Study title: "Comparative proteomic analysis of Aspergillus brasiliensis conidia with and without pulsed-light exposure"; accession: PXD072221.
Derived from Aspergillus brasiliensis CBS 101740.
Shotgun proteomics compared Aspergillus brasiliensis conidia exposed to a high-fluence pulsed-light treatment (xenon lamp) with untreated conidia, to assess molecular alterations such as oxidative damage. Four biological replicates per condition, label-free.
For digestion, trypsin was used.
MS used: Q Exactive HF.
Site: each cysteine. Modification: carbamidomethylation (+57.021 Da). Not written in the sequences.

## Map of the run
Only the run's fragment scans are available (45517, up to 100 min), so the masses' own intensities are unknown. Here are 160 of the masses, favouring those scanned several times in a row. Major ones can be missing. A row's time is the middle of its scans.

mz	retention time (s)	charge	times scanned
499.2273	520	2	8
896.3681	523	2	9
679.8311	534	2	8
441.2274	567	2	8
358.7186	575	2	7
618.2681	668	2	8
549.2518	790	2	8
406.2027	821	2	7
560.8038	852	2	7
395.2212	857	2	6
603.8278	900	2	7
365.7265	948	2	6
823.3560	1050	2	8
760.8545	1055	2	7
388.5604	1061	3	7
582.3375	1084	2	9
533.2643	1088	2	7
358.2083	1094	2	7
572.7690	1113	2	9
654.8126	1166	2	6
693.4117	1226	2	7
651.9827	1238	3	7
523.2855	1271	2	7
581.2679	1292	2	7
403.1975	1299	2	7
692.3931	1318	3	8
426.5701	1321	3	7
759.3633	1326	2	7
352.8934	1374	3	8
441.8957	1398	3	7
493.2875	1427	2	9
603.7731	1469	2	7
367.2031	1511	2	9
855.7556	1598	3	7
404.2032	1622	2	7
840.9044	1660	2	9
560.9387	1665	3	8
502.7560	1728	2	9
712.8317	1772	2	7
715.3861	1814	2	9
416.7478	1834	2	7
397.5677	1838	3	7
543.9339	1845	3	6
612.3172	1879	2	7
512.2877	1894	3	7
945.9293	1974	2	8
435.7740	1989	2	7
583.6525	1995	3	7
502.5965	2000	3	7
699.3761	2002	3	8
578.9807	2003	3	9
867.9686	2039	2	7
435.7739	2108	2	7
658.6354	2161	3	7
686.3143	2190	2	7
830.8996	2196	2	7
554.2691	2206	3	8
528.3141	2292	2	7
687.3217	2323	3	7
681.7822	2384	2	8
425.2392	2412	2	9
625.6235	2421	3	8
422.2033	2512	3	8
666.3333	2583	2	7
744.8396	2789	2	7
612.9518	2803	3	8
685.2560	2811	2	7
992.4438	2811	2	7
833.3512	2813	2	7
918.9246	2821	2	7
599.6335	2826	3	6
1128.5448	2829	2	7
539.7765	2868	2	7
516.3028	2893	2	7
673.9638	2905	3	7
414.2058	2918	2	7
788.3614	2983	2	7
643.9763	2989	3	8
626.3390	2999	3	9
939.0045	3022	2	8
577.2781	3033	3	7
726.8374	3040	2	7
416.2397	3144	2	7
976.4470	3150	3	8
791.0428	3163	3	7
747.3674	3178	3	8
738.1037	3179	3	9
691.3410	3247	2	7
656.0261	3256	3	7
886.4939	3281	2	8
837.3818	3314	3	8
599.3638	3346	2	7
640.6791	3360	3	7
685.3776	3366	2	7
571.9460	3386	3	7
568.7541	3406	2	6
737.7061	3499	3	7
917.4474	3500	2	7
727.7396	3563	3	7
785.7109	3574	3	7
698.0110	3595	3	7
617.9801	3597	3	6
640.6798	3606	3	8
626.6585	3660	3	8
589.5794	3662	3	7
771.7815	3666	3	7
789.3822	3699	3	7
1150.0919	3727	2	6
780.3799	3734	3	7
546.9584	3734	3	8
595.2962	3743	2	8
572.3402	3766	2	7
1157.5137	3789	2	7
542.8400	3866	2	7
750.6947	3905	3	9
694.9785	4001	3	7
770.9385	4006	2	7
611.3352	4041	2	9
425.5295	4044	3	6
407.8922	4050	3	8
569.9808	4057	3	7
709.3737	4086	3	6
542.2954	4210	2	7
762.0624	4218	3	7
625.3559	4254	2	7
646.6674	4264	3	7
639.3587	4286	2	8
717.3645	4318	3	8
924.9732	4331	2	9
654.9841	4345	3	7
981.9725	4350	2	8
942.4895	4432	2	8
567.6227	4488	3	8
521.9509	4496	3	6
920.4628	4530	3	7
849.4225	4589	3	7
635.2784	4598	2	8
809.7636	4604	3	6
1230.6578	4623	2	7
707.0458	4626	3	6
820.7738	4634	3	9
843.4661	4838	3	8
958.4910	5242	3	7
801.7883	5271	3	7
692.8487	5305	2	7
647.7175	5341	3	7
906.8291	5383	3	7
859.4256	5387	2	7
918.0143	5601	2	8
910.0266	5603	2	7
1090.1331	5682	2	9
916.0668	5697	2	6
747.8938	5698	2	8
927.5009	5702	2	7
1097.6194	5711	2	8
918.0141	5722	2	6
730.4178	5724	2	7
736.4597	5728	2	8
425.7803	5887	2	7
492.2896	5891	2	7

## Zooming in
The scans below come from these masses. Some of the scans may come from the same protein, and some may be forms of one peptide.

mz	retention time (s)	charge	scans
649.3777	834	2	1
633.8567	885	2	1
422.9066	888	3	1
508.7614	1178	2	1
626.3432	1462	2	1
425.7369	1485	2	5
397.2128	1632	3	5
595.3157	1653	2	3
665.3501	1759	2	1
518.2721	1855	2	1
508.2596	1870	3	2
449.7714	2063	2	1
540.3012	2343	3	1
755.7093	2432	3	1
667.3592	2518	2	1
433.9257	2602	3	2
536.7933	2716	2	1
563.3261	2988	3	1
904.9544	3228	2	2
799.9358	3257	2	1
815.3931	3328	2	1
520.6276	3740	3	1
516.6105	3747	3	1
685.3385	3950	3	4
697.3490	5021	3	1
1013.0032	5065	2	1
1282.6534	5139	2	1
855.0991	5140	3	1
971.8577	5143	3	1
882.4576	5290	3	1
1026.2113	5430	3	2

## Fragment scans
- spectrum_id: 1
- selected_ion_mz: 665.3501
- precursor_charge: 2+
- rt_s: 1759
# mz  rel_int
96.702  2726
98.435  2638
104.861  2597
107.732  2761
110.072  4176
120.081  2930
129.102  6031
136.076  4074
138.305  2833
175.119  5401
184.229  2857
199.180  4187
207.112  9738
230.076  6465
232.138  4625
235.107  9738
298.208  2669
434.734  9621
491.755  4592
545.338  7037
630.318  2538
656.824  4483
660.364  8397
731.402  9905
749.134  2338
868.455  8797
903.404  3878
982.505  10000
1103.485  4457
Putative peptide: AYLNHADTVLGR
Probability: 99%
Other contenders: none in contention
Matched peaks: H immonium (110.072) | Y immonium (136.076) | y1 (175.119) | a2 (207.112) | y2 (232.138) | b2 (235.107) | y8²⁺ (434.734) | y9²⁺ (491.755) | y5 (545.338) | y6 (660.364) | y7 (731.402) | y8 (868.455) | y9 (982.505)

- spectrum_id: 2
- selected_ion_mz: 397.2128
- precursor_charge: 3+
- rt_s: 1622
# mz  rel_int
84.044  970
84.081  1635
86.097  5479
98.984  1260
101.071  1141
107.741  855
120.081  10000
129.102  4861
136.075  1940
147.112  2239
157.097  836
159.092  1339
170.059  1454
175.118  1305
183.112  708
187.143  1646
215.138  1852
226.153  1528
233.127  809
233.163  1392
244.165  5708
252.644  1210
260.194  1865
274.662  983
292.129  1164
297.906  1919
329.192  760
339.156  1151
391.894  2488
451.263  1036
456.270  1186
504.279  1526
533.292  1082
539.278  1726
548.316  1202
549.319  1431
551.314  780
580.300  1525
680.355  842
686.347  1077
Putative peptide: SPKPEFPYPK
Probability: 99%
Other contenders: none in contention
Matched peaks: E-H2O immonium (84.044) | K-NH3 immonium (84.081) | F immonium (120.081) | y1-H2O (129.102) | Y immonium (136.075) | y1 (147.112) | b3²⁺ (157.097) | y2-H2O (226.153) | y2 (244.165) | y4²⁺ (252.644) | y4 (504.279) | b5 (539.278) | b6 (686.347)

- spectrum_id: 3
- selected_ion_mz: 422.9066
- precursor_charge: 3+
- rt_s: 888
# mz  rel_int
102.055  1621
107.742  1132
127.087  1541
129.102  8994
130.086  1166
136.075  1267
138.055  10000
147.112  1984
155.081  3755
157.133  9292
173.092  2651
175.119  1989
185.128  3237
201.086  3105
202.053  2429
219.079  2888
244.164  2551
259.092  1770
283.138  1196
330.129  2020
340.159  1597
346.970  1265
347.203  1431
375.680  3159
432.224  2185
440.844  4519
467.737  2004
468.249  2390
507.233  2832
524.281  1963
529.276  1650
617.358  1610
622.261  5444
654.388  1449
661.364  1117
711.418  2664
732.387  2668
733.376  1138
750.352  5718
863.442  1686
Putative peptide: IAEELGPNAKPK
Probability: 90%
Other contenders: none in contention
Matched peaks: E immonium (102.055) | y1-H2O (129.102) | y1-NH3 (130.086) | y1 (147.112) | a2 (157.133) | b2 (185.128) | y2 (244.164) | y6 (654.388) | y7 (711.418)

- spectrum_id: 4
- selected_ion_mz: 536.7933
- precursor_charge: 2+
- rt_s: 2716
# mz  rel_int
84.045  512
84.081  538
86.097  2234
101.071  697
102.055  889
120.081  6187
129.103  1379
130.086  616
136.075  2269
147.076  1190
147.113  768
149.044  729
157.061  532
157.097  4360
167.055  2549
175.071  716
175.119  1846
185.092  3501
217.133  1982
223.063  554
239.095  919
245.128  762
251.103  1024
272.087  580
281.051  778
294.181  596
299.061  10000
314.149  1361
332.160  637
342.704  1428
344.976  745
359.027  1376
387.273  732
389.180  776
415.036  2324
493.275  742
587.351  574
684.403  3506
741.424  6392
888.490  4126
Putative peptide: SPFGPAEVIR
Probability: 99%
Other contenders: none in contention
Matched peaks: E-H2O immonium (84.045) | L/I immonium (86.097) | E immonium (102.055) | F immonium (120.081) | a2 (157.097) | y1 (175.119) | b2 (185.092) | int. PF-CO (217.133) | int. PF (245.128) | y5²⁺ (294.181) | b3-H2O (314.149) | b3 (332.160) | y6²⁺ (342.704) | y3 (387.273) | b4 (389.180) | y9²⁺ (493.275) | y5 (587.351) | y6 (684.403) | y7 (741.424) | y8 (888.490)

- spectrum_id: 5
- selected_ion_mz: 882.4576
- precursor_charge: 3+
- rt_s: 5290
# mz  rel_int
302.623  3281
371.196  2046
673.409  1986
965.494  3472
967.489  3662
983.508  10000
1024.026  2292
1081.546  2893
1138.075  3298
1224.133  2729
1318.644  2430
Putative peptide: unknown

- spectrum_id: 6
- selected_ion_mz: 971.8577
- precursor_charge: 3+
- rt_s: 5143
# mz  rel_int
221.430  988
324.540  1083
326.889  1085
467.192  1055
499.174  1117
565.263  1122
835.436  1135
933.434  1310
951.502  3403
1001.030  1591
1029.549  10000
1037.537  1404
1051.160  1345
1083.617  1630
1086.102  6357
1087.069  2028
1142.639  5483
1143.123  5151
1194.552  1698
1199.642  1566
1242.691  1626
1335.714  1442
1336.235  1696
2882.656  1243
Putative peptide: GWGESIIIGVAAAGQEISTRPFQLVTGR
Probability: 90%
Other contenders: none in contention
Matched peaks: y18²⁺ (951.502) | y19²⁺ (1001.030) | y20²⁺ (1029.549) | y21²⁺ (1086.102) | y22²⁺ (1142.639) | y24²⁺ (1242.691) | y26²⁺ (1335.714)

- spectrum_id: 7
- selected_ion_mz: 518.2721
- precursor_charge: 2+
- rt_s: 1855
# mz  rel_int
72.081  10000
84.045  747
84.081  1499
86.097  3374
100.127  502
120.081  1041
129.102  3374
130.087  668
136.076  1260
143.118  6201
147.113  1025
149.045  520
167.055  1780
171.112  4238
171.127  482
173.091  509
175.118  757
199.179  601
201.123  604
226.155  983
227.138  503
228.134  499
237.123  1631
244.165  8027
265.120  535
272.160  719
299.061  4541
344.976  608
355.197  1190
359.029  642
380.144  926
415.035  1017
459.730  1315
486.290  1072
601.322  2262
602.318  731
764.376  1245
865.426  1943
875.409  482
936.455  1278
Putative peptide: VATYDLEPK
Probability: 99%
Other contenders: none in contention
Matched peaks: V immonium (72.081) | E-H2O immonium (84.045) | K-NH3 immonium (84.081) | L/I immonium (86.097) | y1-H2O (129.102) | y1-NH3 (130.087) | Y immonium (136.076) | a2 (143.118) | y1 (147.113) | b2 (171.112) | int. AT (173.091) | y2-H2O (226.155) | y2-NH3 (227.138) | y2 (244.165) | b3 (272.160) | y3-H2O (355.197) | int. TYD (380.144) | y8-H2O²⁺ (459.730) | y4 (486.290) | y5 (601.322) | y6 (764.376) | y7 (865.426) | y8 (936.455)

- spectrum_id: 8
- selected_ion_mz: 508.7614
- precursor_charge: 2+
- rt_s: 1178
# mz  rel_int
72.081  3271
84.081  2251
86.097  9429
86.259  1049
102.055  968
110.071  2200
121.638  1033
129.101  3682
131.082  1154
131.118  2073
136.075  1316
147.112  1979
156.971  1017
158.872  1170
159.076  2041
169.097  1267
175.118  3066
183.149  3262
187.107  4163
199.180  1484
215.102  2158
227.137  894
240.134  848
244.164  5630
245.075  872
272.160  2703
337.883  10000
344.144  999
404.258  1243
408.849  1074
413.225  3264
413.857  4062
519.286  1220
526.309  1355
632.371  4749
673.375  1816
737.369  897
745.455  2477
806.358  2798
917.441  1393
Putative peptide: VDEFITHR
Probability: 99%
Other contenders: none in contention
Matched peaks: V immonium (72.081) | L/I immonium (86.097) | E immonium (102.055) | H immonium (110.071) | y1 (175.118) | a2 (187.107) | b2 (215.102) | b3 (344.144) | y3 (413.225) | y4 (526.309) | y5 (673.375) | y7 (917.441)
Probably co-isolated: SALILDKTR (2+), giving b2 (159.076) | b3 (272.160) | y3 (404.258) | y4 (519.286) | y5 (632.371) | y6 (745.455)

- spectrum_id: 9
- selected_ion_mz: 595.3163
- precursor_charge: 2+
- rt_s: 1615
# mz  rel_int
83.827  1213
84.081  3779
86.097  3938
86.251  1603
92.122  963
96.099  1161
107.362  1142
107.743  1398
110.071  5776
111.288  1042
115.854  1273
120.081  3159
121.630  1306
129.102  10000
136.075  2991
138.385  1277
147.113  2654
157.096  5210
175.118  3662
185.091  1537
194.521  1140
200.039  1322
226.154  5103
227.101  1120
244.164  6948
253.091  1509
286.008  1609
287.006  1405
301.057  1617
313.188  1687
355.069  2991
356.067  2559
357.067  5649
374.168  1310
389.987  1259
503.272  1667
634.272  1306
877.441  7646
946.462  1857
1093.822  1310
Putative peptide: SPKPEFPYPK
Probability: 90%
Other contenders: none in contention
Matched peaks: K-NH3 immonium (84.081) | F immonium (120.081) | y1-H2O (129.102) | Y immonium (136.075) | y1 (147.113) | a2 (157.096) | b2 (185.091) | y2-H2O (226.154) | y2 (244.164) | b3 (313.188) | int. PEF (374.168) | y8²⁺ (503.272) | y7 (877.441) | b8 (946.462)

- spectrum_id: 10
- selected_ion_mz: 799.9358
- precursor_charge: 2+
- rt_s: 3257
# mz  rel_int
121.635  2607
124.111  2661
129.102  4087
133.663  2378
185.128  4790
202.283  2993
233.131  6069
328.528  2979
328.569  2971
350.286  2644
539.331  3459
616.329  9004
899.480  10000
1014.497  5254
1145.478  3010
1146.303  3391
Putative peptide: LAISSIDPSVPEATAK
Probability: 90%
Other contenders: none in contention
Matched peaks: y1-H2O (129.102) | b2 (185.128) | y6 (616.329) | y9 (899.480) | y10 (1014.497)

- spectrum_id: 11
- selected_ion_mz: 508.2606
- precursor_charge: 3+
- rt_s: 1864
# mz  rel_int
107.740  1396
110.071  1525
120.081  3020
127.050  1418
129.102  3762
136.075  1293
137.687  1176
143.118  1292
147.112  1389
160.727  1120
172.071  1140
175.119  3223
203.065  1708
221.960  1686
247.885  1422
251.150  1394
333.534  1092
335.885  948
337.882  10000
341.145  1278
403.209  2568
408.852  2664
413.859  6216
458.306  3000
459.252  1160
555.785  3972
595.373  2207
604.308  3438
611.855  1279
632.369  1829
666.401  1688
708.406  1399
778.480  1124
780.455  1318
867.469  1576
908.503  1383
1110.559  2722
Putative peptide: SDLPGGESNAHGLLR
Probability: 99%
Other contenders: none in contention
Matched peaks: H immonium (110.071) | y1 (175.119) | b2 (203.065) | int. PGGE (341.145) | y12³⁺ (403.209) | y4 (458.306) | y11²⁺ (555.785) | y5 (595.373) | y12²⁺ (604.308) | y6 (666.401) | y8 (867.469) | y11 (1110.559)

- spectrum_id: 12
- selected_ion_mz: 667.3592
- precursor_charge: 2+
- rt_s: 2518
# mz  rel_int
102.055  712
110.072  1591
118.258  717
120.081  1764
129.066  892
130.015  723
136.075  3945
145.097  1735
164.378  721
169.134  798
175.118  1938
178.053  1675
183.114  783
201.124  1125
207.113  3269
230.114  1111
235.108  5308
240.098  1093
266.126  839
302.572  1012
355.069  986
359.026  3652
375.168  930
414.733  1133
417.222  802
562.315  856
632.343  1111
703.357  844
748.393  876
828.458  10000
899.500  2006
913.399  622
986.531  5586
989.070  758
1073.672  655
Putative peptide: AYISAPVGVTAER
Probability: 99%
Other contenders: none in contention
Matched peaks: E immonium (102.055) | Y immonium (136.075) | y1 (175.118) | int. IS-H2O (183.114) | int. IS (201.124) | a2 (207.113) | b2 (235.108) | y8²⁺ (414.733) | y6 (632.343) | y8 (828.458) | y9 (899.500) | y10 (986.531)

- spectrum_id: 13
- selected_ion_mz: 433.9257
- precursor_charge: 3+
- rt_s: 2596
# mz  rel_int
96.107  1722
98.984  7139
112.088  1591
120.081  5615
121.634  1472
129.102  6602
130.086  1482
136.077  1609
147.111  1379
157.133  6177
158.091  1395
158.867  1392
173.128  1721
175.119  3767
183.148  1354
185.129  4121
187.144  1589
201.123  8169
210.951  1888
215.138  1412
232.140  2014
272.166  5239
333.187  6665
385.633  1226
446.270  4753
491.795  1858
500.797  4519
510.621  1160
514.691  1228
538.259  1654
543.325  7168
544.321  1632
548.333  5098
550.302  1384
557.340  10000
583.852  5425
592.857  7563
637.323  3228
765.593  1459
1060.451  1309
Putative peptide: IKVTSLDPLTGR
Probability: 90%
Other contenders: none in contention
Matched peaks: R-NH3 immonium (112.088) | y1-NH3 (158.091) | y1 (175.119) | y2 (232.140) | y5²⁺ (272.166) | y3 (333.187) | y4 (446.270) | y5 (543.325)

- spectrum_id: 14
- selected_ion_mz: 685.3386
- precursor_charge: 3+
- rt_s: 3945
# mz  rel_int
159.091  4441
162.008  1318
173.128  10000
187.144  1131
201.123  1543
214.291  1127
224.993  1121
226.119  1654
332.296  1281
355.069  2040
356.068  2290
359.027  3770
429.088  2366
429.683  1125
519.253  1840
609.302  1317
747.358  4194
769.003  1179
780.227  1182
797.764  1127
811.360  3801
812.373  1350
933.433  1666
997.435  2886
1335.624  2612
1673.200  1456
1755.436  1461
Putative peptide: SINEKFPQLWSDLM[Oxidation]SSR
Probability: 90%
Other contenders: none in contention
Matched peaks: W immonium (159.091) | a2 (173.128) | b2 (201.123) | int. PQ (226.119) | int. NEKF (519.253) | y5 (609.302) | y7-CH4SO (747.358) | y7 (811.360) | y8 (997.435) | y11 (1335.624)

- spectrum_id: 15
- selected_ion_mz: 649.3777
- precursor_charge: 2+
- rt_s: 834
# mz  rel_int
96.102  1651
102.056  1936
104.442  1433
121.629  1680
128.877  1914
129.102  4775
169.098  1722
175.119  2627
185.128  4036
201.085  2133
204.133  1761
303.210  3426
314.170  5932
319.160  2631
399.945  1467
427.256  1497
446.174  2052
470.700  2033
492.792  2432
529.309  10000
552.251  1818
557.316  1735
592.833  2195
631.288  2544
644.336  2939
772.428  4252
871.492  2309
Putative peptide: IAEIVKDPEKR
Probability: 99%
Other contenders: none in contention
Matched peaks: E immonium (102.056) | y1 (175.119) | b2 (185.128) | int. AE (201.085) | y2 (303.210) | b3 (314.170) | b4 (427.256) | y8²⁺ (492.792) | y4 (529.309) | y9²⁺ (557.316) | y10²⁺ (592.833) | y5 (644.336) | y6 (772.428) | y7 (871.492)

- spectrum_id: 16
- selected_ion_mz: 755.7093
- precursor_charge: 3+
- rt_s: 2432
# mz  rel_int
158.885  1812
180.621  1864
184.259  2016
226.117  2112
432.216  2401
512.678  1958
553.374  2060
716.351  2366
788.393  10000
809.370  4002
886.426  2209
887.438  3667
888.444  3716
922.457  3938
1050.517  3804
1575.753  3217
Putative peptide: TPQYTVPANDKQITFEEQR
Probability: 90%
Other contenders: none in contention
Matched peaks: int. PQ (226.117) | y3 (432.216) | y13²⁺ (788.393) | y6 (809.370) | y15²⁺ (888.444) | y7 (922.457) | y8 (1050.517) | y13 (1575.753)

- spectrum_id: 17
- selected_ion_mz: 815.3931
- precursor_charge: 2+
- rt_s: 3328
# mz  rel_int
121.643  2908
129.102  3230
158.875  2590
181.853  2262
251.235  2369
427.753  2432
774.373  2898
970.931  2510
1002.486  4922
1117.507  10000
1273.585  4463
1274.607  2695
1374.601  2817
Putative peptide: LNEGVDVEFYTSTR
Probability: 90%
Other contenders: none in contention
Matched peaks: y6 (774.373) | y8 (1002.486) | y9 (1117.507) | y11 (1273.585)

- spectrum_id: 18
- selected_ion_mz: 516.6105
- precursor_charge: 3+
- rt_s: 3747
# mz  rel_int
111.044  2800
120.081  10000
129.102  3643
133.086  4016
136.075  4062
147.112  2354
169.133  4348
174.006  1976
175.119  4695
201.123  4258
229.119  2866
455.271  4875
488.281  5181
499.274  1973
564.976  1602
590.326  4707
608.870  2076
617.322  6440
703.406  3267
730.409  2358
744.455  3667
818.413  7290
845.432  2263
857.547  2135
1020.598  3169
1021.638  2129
Putative peptide: RANIFTDIEALER
Probability: 99%
Other contenders: none in contention
Matched peaks: F immonium (120.081) | y1 (175.119) | int. DI-CO (201.123) | int. DI (229.119) | b4 (455.271) | y4 (488.281) | y5 (617.322) | y6 (730.409) | b7 (818.413) | y7 (845.432)

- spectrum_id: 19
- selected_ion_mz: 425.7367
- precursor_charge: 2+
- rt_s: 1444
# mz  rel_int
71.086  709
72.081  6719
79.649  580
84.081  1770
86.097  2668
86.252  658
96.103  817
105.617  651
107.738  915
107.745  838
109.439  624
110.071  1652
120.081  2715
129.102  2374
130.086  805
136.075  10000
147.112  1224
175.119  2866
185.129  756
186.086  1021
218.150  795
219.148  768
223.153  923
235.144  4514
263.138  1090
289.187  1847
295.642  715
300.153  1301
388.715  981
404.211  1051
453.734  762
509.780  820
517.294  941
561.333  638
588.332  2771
Putative peptide: VYALDAAK
Probability: 99%
Other contenders: none in contention
Matched peaks: V immonium (72.081) | K-NH3 immonium (84.081) | L/I immonium (86.097) | y1-H2O (129.102) | y1-NH3 (130.086) | Y immonium (136.075) | y1 (147.112) | int. AL (185.129) | y2 (218.150) | a2 (235.144) | b2 (263.138) | y3 (289.187) | int. ALD (300.153) | y4 (404.211) | y5 (517.294) | y6 (588.332)

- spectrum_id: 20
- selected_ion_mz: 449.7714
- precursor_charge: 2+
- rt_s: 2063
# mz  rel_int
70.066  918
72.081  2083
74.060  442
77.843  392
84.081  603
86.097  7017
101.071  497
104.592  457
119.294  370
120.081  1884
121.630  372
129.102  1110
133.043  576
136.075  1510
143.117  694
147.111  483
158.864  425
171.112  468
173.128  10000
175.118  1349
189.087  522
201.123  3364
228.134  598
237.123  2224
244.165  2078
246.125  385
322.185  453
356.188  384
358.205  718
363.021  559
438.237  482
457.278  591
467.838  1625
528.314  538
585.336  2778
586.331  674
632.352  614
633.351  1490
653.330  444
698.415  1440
Putative peptide: SLLGAVNPK
Probability: 99%
Other contenders: none in contention
Matched peaks: P immonium (70.066) | V immonium (72.081) | K-NH3 immonium (84.081) | L/I immonium (86.097) | y1-H2O (129.102) | int. LG-CO (143.117) | y1 (147.111) | int. LG (171.112) | a2 (173.128) | b2 (201.123) | int. GAV (228.134) | y2 (244.165) | y3 (358.205) | y4 (457.278) | y5 (528.314) | y6 (585.336) | y7 (698.415)

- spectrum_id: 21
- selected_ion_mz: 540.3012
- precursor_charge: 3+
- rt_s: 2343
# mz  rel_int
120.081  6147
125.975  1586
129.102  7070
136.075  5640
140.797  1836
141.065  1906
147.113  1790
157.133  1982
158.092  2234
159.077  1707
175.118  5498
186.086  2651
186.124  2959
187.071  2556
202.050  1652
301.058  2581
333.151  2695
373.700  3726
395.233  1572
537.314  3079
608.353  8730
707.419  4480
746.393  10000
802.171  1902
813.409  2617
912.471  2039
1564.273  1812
Putative peptide: GELGKVDNVVASFKR
Probability: 90%
Other contenders: none in contention
Matched peaks: F immonium (120.081) | y1-NH3 (158.092) | a2 (159.077) | y1 (175.118) | int. GK (186.124) | b2 (187.071) | y7-NH3²⁺ (395.233) | y4 (537.314) | y5 (608.353) | y6 (707.419) | b8 (813.409) | b9 (912.471)

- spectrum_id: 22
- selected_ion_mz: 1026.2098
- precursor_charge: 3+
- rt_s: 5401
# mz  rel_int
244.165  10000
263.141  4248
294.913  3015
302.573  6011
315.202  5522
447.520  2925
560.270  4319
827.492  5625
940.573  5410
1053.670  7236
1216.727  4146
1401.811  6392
Putative peptide: YVESVIDEEAPASTALGQYLLNTLALAPK
Probability: 90%
Other contenders: none in contention
Matched peaks: y2 (244.165) | b2 (263.141) | y3 (315.202) | b5-H2O (560.270) | y8 (827.492) | y9 (940.573) | y10 (1053.670) | y11 (1216.727) | y13 (1401.811)

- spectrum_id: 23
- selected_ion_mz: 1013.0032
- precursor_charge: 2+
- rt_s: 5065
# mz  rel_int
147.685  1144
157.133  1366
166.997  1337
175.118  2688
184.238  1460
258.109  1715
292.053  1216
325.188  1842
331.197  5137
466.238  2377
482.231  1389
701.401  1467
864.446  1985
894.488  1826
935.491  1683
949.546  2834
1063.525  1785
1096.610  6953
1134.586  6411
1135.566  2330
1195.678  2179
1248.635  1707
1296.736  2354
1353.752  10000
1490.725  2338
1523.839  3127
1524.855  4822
Putative peptide: EAGLYDQIAQAYAALDPSK isolated at M+1
Probability: 90%
Other contenders: none in contention
Matched peaks: b3 (258.109) | y3 (331.197) | y8 (864.446) | y9 (935.491) | y10 (1063.525) | y11 (1134.586) | y14 (1490.725)

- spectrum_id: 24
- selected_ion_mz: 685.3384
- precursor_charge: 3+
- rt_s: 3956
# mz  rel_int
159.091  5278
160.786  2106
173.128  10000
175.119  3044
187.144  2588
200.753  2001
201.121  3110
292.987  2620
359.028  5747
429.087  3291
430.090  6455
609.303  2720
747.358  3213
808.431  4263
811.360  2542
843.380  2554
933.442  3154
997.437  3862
The same precursor as scan 14 and at about the same time. Shared peaks include scan 14's b2, y5, y7 and y8.
Putative peptide: SINEKFPQLWSDLM[Oxidation]SSR
Probability: 90%
Other contenders: none in contention
Matched peaks: W immonium (159.091) | a2 (173.128) | y1 (175.119) | b2 (201.121) | y5 (609.303) | y7-CH4SO (747.358) | y7 (811.360) | y8-CH4SO (933.442) | y8 (997.437)

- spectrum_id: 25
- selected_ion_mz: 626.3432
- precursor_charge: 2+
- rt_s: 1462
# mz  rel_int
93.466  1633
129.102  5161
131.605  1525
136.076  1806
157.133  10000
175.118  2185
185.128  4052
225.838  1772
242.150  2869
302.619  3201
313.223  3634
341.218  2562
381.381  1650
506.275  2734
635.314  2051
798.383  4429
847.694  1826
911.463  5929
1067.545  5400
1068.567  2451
Putative peptide: AIGVIYEACKK
Probability: 99%
Other contenders: none in contention
Matched peaks: y1-H2O (129.102) | Y immonium (136.076) | a2 (157.133) | b2 (185.128) | b3 (242.150) | a4 (313.223) | b4 (341.218) | y4 (506.275) | y5 (635.314) | y6 (798.383) | y7 (911.463) | y9 (1067.545)

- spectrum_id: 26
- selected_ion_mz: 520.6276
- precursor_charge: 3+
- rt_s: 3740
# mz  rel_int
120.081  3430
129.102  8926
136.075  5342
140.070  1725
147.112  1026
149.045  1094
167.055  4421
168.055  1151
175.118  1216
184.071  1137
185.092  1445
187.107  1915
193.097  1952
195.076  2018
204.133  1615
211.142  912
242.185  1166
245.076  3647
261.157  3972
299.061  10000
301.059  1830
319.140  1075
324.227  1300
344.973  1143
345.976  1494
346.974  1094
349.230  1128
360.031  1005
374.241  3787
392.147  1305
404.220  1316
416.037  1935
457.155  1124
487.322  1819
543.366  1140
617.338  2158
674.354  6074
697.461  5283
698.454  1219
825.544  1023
Putative peptide: ETDEFLKPIILGGK
Probability: 99%
Other contenders: none in contention
Matched peaks: F immonium (120.081) | y1-H2O (129.102) | y1 (147.112) | y2-NH3 (187.107) | y2 (204.133) | y3 (261.157) | int. PII (324.227) | y7²⁺ (349.230) | y4 (374.241) | int. DEF (392.147) | b4-H2O (457.155) | y5 (487.322) | y10²⁺ (543.366) | y7 (697.461) | y8 (825.544)

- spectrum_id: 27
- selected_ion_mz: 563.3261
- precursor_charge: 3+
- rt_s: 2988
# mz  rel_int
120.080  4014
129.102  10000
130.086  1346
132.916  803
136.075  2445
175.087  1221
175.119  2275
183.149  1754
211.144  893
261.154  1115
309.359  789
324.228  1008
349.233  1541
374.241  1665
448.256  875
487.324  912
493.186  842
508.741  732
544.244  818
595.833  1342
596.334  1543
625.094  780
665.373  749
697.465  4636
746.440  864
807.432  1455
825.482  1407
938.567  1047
Compared with scan 26, the neutral mass is about 128.10 Da heavier. The peaks in common include that scan's y3, y4, y5, y7 and y7²⁺.
Putative peptide: KETDEFLKPIILGGK
Probability: 90%
Other contenders: none in contention
Matched peaks: F immonium (120.080) | y1-H2O (129.102) | y1-NH3 (130.086) | y3 (261.154) | int. PII (324.228) | y7²⁺ (349.233) | y4 (374.241) | y5 (487.324) | y7 (697.465)

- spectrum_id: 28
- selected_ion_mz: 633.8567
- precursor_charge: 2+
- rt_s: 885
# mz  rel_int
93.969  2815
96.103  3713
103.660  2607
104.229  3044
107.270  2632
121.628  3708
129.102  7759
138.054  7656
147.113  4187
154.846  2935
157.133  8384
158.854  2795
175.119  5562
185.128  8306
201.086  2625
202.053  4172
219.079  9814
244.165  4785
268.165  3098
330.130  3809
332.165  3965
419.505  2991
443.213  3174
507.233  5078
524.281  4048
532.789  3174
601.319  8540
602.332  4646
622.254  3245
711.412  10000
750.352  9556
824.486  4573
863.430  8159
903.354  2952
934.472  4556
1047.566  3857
Same neutral mass as scan 3, in a different charge state and at about the same time. Shared peaks include scan 3's b2, y1, y2 and y7.
Putative peptide: IAEELGPNAKPK
Probability: 90%
Other contenders: none in contention
Matched peaks: y1-H2O (129.102) | y1 (147.113) | a2 (157.133) | b2 (185.128) | y2 (244.165) | int. LGP (268.165) | int. AEE (330.130) | b4 (443.213) | y10-H2O²⁺ (532.789) | y7 (711.412)

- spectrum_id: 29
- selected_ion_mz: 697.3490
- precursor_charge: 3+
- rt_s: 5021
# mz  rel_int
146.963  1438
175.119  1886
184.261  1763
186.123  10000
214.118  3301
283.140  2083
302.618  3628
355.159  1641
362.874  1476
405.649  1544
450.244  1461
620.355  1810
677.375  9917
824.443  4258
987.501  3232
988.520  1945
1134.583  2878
Putative peptide: NVPGEATSSLFYFGGLGAFR
Probability: 90%
Other contenders: none in contention
Matched peaks: y1 (175.119) | a2 (186.123) | b2 (214.118) | int. PGEA (355.159) | y4 (450.244) | y6 (620.355) | y7 (677.375) | y8 (824.443) | y9 (987.501) | y10 (1134.583)

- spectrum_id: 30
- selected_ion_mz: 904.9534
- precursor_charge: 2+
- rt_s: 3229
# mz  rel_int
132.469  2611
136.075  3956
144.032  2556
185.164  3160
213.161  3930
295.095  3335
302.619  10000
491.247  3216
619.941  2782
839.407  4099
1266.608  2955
Putative peptide: VLYDISSKPPATIEM[Oxidation]E
Probability: 60%
Other contenders: anything else [40%]
Matched peaks: Y immonium (136.075) | a2 (185.164) | b2 (213.161) | y2 (295.095) | b4 (491.247)

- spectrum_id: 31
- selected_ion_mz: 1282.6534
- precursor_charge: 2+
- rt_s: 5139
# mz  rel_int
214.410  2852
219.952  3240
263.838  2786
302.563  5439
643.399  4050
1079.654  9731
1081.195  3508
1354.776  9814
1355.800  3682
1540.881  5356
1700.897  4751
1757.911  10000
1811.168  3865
Putative peptide: TGPNCYLGCSVAGFPNLLTVLGPR isolated at M+1
Probability: 55%
Other contenders: anything else [45%]
Matched peaks: y10 (1079.654) | y13 (1354.776) | y15 (1540.881) | y16 (1700.897) | y17 (1757.911)

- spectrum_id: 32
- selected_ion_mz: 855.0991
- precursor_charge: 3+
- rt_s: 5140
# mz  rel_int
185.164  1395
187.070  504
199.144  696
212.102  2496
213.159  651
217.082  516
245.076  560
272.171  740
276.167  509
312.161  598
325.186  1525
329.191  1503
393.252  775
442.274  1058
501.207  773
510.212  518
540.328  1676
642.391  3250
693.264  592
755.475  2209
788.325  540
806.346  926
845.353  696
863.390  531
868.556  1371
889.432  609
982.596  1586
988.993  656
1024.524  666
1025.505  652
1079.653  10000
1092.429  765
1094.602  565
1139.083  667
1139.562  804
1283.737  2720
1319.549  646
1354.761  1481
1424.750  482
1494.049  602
Putative peptide: TGPNCYLGCSVAGFPNLLTVLGPR
Probability: 99%
Other contenders: none in contention
Matched peaks: int. VL-CO (185.164) | int. PN (212.102) | int. VL (213.159) | y2 (272.171) | y3-NH3 (312.161) | int. PNL (325.186) | y3 (329.191) | y4 (442.274) | y10²⁺ (540.328) | y6 (642.391) | b6 (693.264) | y7 (755.475) | b7-H2O (788.325) | b7 (806.346) | b8-H2O (845.353) | y8 (868.556) | y9 (982.596) | y10 (1079.653) | b10-H2O (1092.429) | y12 (1283.737) | b13-H2O (1319.549) | y13 (1354.761)

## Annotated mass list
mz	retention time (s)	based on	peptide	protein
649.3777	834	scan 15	IAEIVKDPEKR	FAD/NAD(P)-binding domain-containing protein (A0A1L9U6X5)
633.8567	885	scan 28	IAEELGPNAKPK	HMG box domain-containing protein (A0A1L9UTP6)
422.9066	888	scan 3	IAEELGPNAKPK	HMG box domain-containing protein (A0A1L9UTP6)
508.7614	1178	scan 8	VDEFITHR	S-(hydroxymethyl)glutathione dehydrogenase (A0A1L9U8G9)
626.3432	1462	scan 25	AIGVIYEACKK	2,3-bisphosphoglycerate-independent phosphoglycerate mutase (A0A1L9UK64)
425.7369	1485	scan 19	VYALDAAK	ER membrane protein complex subunit 1 (A0A1L9ULJ4)
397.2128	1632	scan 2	SPKPEFPYPK	2,3-bisphosphoglycerate-independent phosphoglycerate mutase (A0A1L9UK64)
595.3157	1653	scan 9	SPKPEFPYPK	2,3-bisphosphoglycerate-independent phosphoglycerate mutase (A0A1L9UK64)
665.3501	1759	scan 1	AYLNHADTVLGR	HMG box domain-containing protein (A0A1L9UTP6)
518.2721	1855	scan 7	VATYDLEPK	2,3-bisphosphoglycerate-independent phosphoglycerate mutase (A0A1L9UK64)
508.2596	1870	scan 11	SDLPGGESNAHGLLR	ER membrane protein complex subunit 1 (A0A1L9ULJ4)
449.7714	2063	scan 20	SLLGAVNPK	ER membrane protein complex subunit 1 (A0A1L9ULJ4)
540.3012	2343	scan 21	GELGKVDNVVASFKR	2,3-bisphosphoglycerate-independent phosphoglycerate mutase (A0A1L9UK64)
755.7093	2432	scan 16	TPQYTVPANDKQITFEEQR	FAD/NAD(P)-binding domain-containing protein (A0A1L9U6X5)
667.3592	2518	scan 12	AYISAPVGVTAER	Eukaryotic translation initiation factor 3 subunit F (A0A1L9URA3)
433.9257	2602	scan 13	IKVTSLDPLTGR	ER membrane protein complex subunit 1 (A0A1L9ULJ4)
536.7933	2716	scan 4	SPFGPAEVIR	FAD/NAD(P)-binding domain-containing protein (A0A1L9U6X5)
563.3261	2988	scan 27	KETDEFLKPIILGGK	2,3-bisphosphoglycerate-independent phosphoglycerate mutase (A0A1L9UK64)
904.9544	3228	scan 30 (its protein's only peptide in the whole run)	VLYDISSKPPATIEM[Oxidation]E (uncertain)	GMP synthase [glutamine-hydrolyzing] (A0A1L9UUL8), if the peptide is right (rests on one peptide)
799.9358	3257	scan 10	LAISSIDPSVPEATAK	Translation initiation factor eIF2B subunit delta (A0A1L9V087)
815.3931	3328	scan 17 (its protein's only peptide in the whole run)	LNEGVDVEFYTSTR	CENP-V/GFA domain-containing protein (A0A1L9UNQ5) (rests on one peptide)
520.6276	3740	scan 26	ETDEFLKPIILGGK	2,3-bisphosphoglycerate-independent phosphoglycerate mutase (A0A1L9UK64)
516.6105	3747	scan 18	RANIFTDIEALER	Eukaryotic translation initiation factor 3 subunit F (A0A1L9URA3)
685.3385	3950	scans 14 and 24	SINEKFPQLWSDLM[Oxidation]SSR	FAD/NAD(P)-binding domain-containing protein (A0A1L9U6X5)
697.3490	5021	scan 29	NVPGEATSSLFYFGGLGAFR	FAD/NAD(P)-binding domain-containing protein (A0A1L9U6X5)
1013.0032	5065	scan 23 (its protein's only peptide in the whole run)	EAGLYDQIAQAYAALDPSK isolated at M+1	GMP synthase [glutamine-hydrolyzing] (A0A1L9UUL8) (rests on one peptide)
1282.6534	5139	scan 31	TGPNCYLGCSVAGFPNLLTVLGPR isolated at M+1 (uncertain)	FAD/NAD(P)-binding domain-containing protein (A0A1L9U6X5), if the peptide is right
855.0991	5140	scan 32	TGPNCYLGCSVAGFPNLLTVLGPR	FAD/NAD(P)-binding domain-containing protein (A0A1L9U6X5)
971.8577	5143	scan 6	GWGESIIIGVAAAGQEISTRPFQLVTGR	S-(hydroxymethyl)glutathione dehydrogenase (A0A1L9U8G9)
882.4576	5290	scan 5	unknown	-
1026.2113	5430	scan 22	YVESVIDEEAPASTALGQYLLNTLALAPK	Eukaryotic translation initiation factor 3 subunit F (A0A1L9URA3)

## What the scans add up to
- Scans 1, 3 and 28: 2 peptides of HMG box domain-containing protein (ASPBRDRAFT_193750, A0A1L9UTP6). These scans cover residues 73-84 and 154-165 of its 333 residues.
- Scans 2, 7, 9, 21, 25, 26 and 27: 6 peptides of 2,3-bisphosphoglycerate-independent phosphoglycerate mutase (ASPBRDRAFT_125061, A0A1L9UK64). These scans cover residues 99-113, 237-251, 284-293, 370-378 and 429-439 of its 520 residues.
- Scans 4, 14, 15, 16, 24, 29 and 32: 6 peptides of FAD/NAD(P)-binding domain-containing protein (ASPBRDRAFT_136090, A0A1L9U6X5). These scans cover residues 207-242, 304-314, 407-430, 501-520 and 536-545 of its 548 residues. Scan 31 may belong here too.
- Scans 6 and 8: 2 peptides of S-(hydroxymethyl)glutathione dehydrogenase (ASPBRDRAFT_33715, A0A1L9U8G9). These scans cover residues 289-316 and 346-353 of its 379 residues.
- Scans 11, 13, 19 and 20: 4 peptides of ER membrane protein complex subunit 1 (ASPBRDRAFT_150537, A0A1L9ULJ4). These scans cover residues 64-72, 85-99, 214-225 and 519-526 of its 947 residues.
- Scans 12, 18 and 22: 3 peptides of Eukaryotic translation initiation factor 3 subunit F (ASPBRDRAFT_29199, A0A1L9URA3). These scans cover residues 159-171, 208-220 and 235-263 of its 346 residues.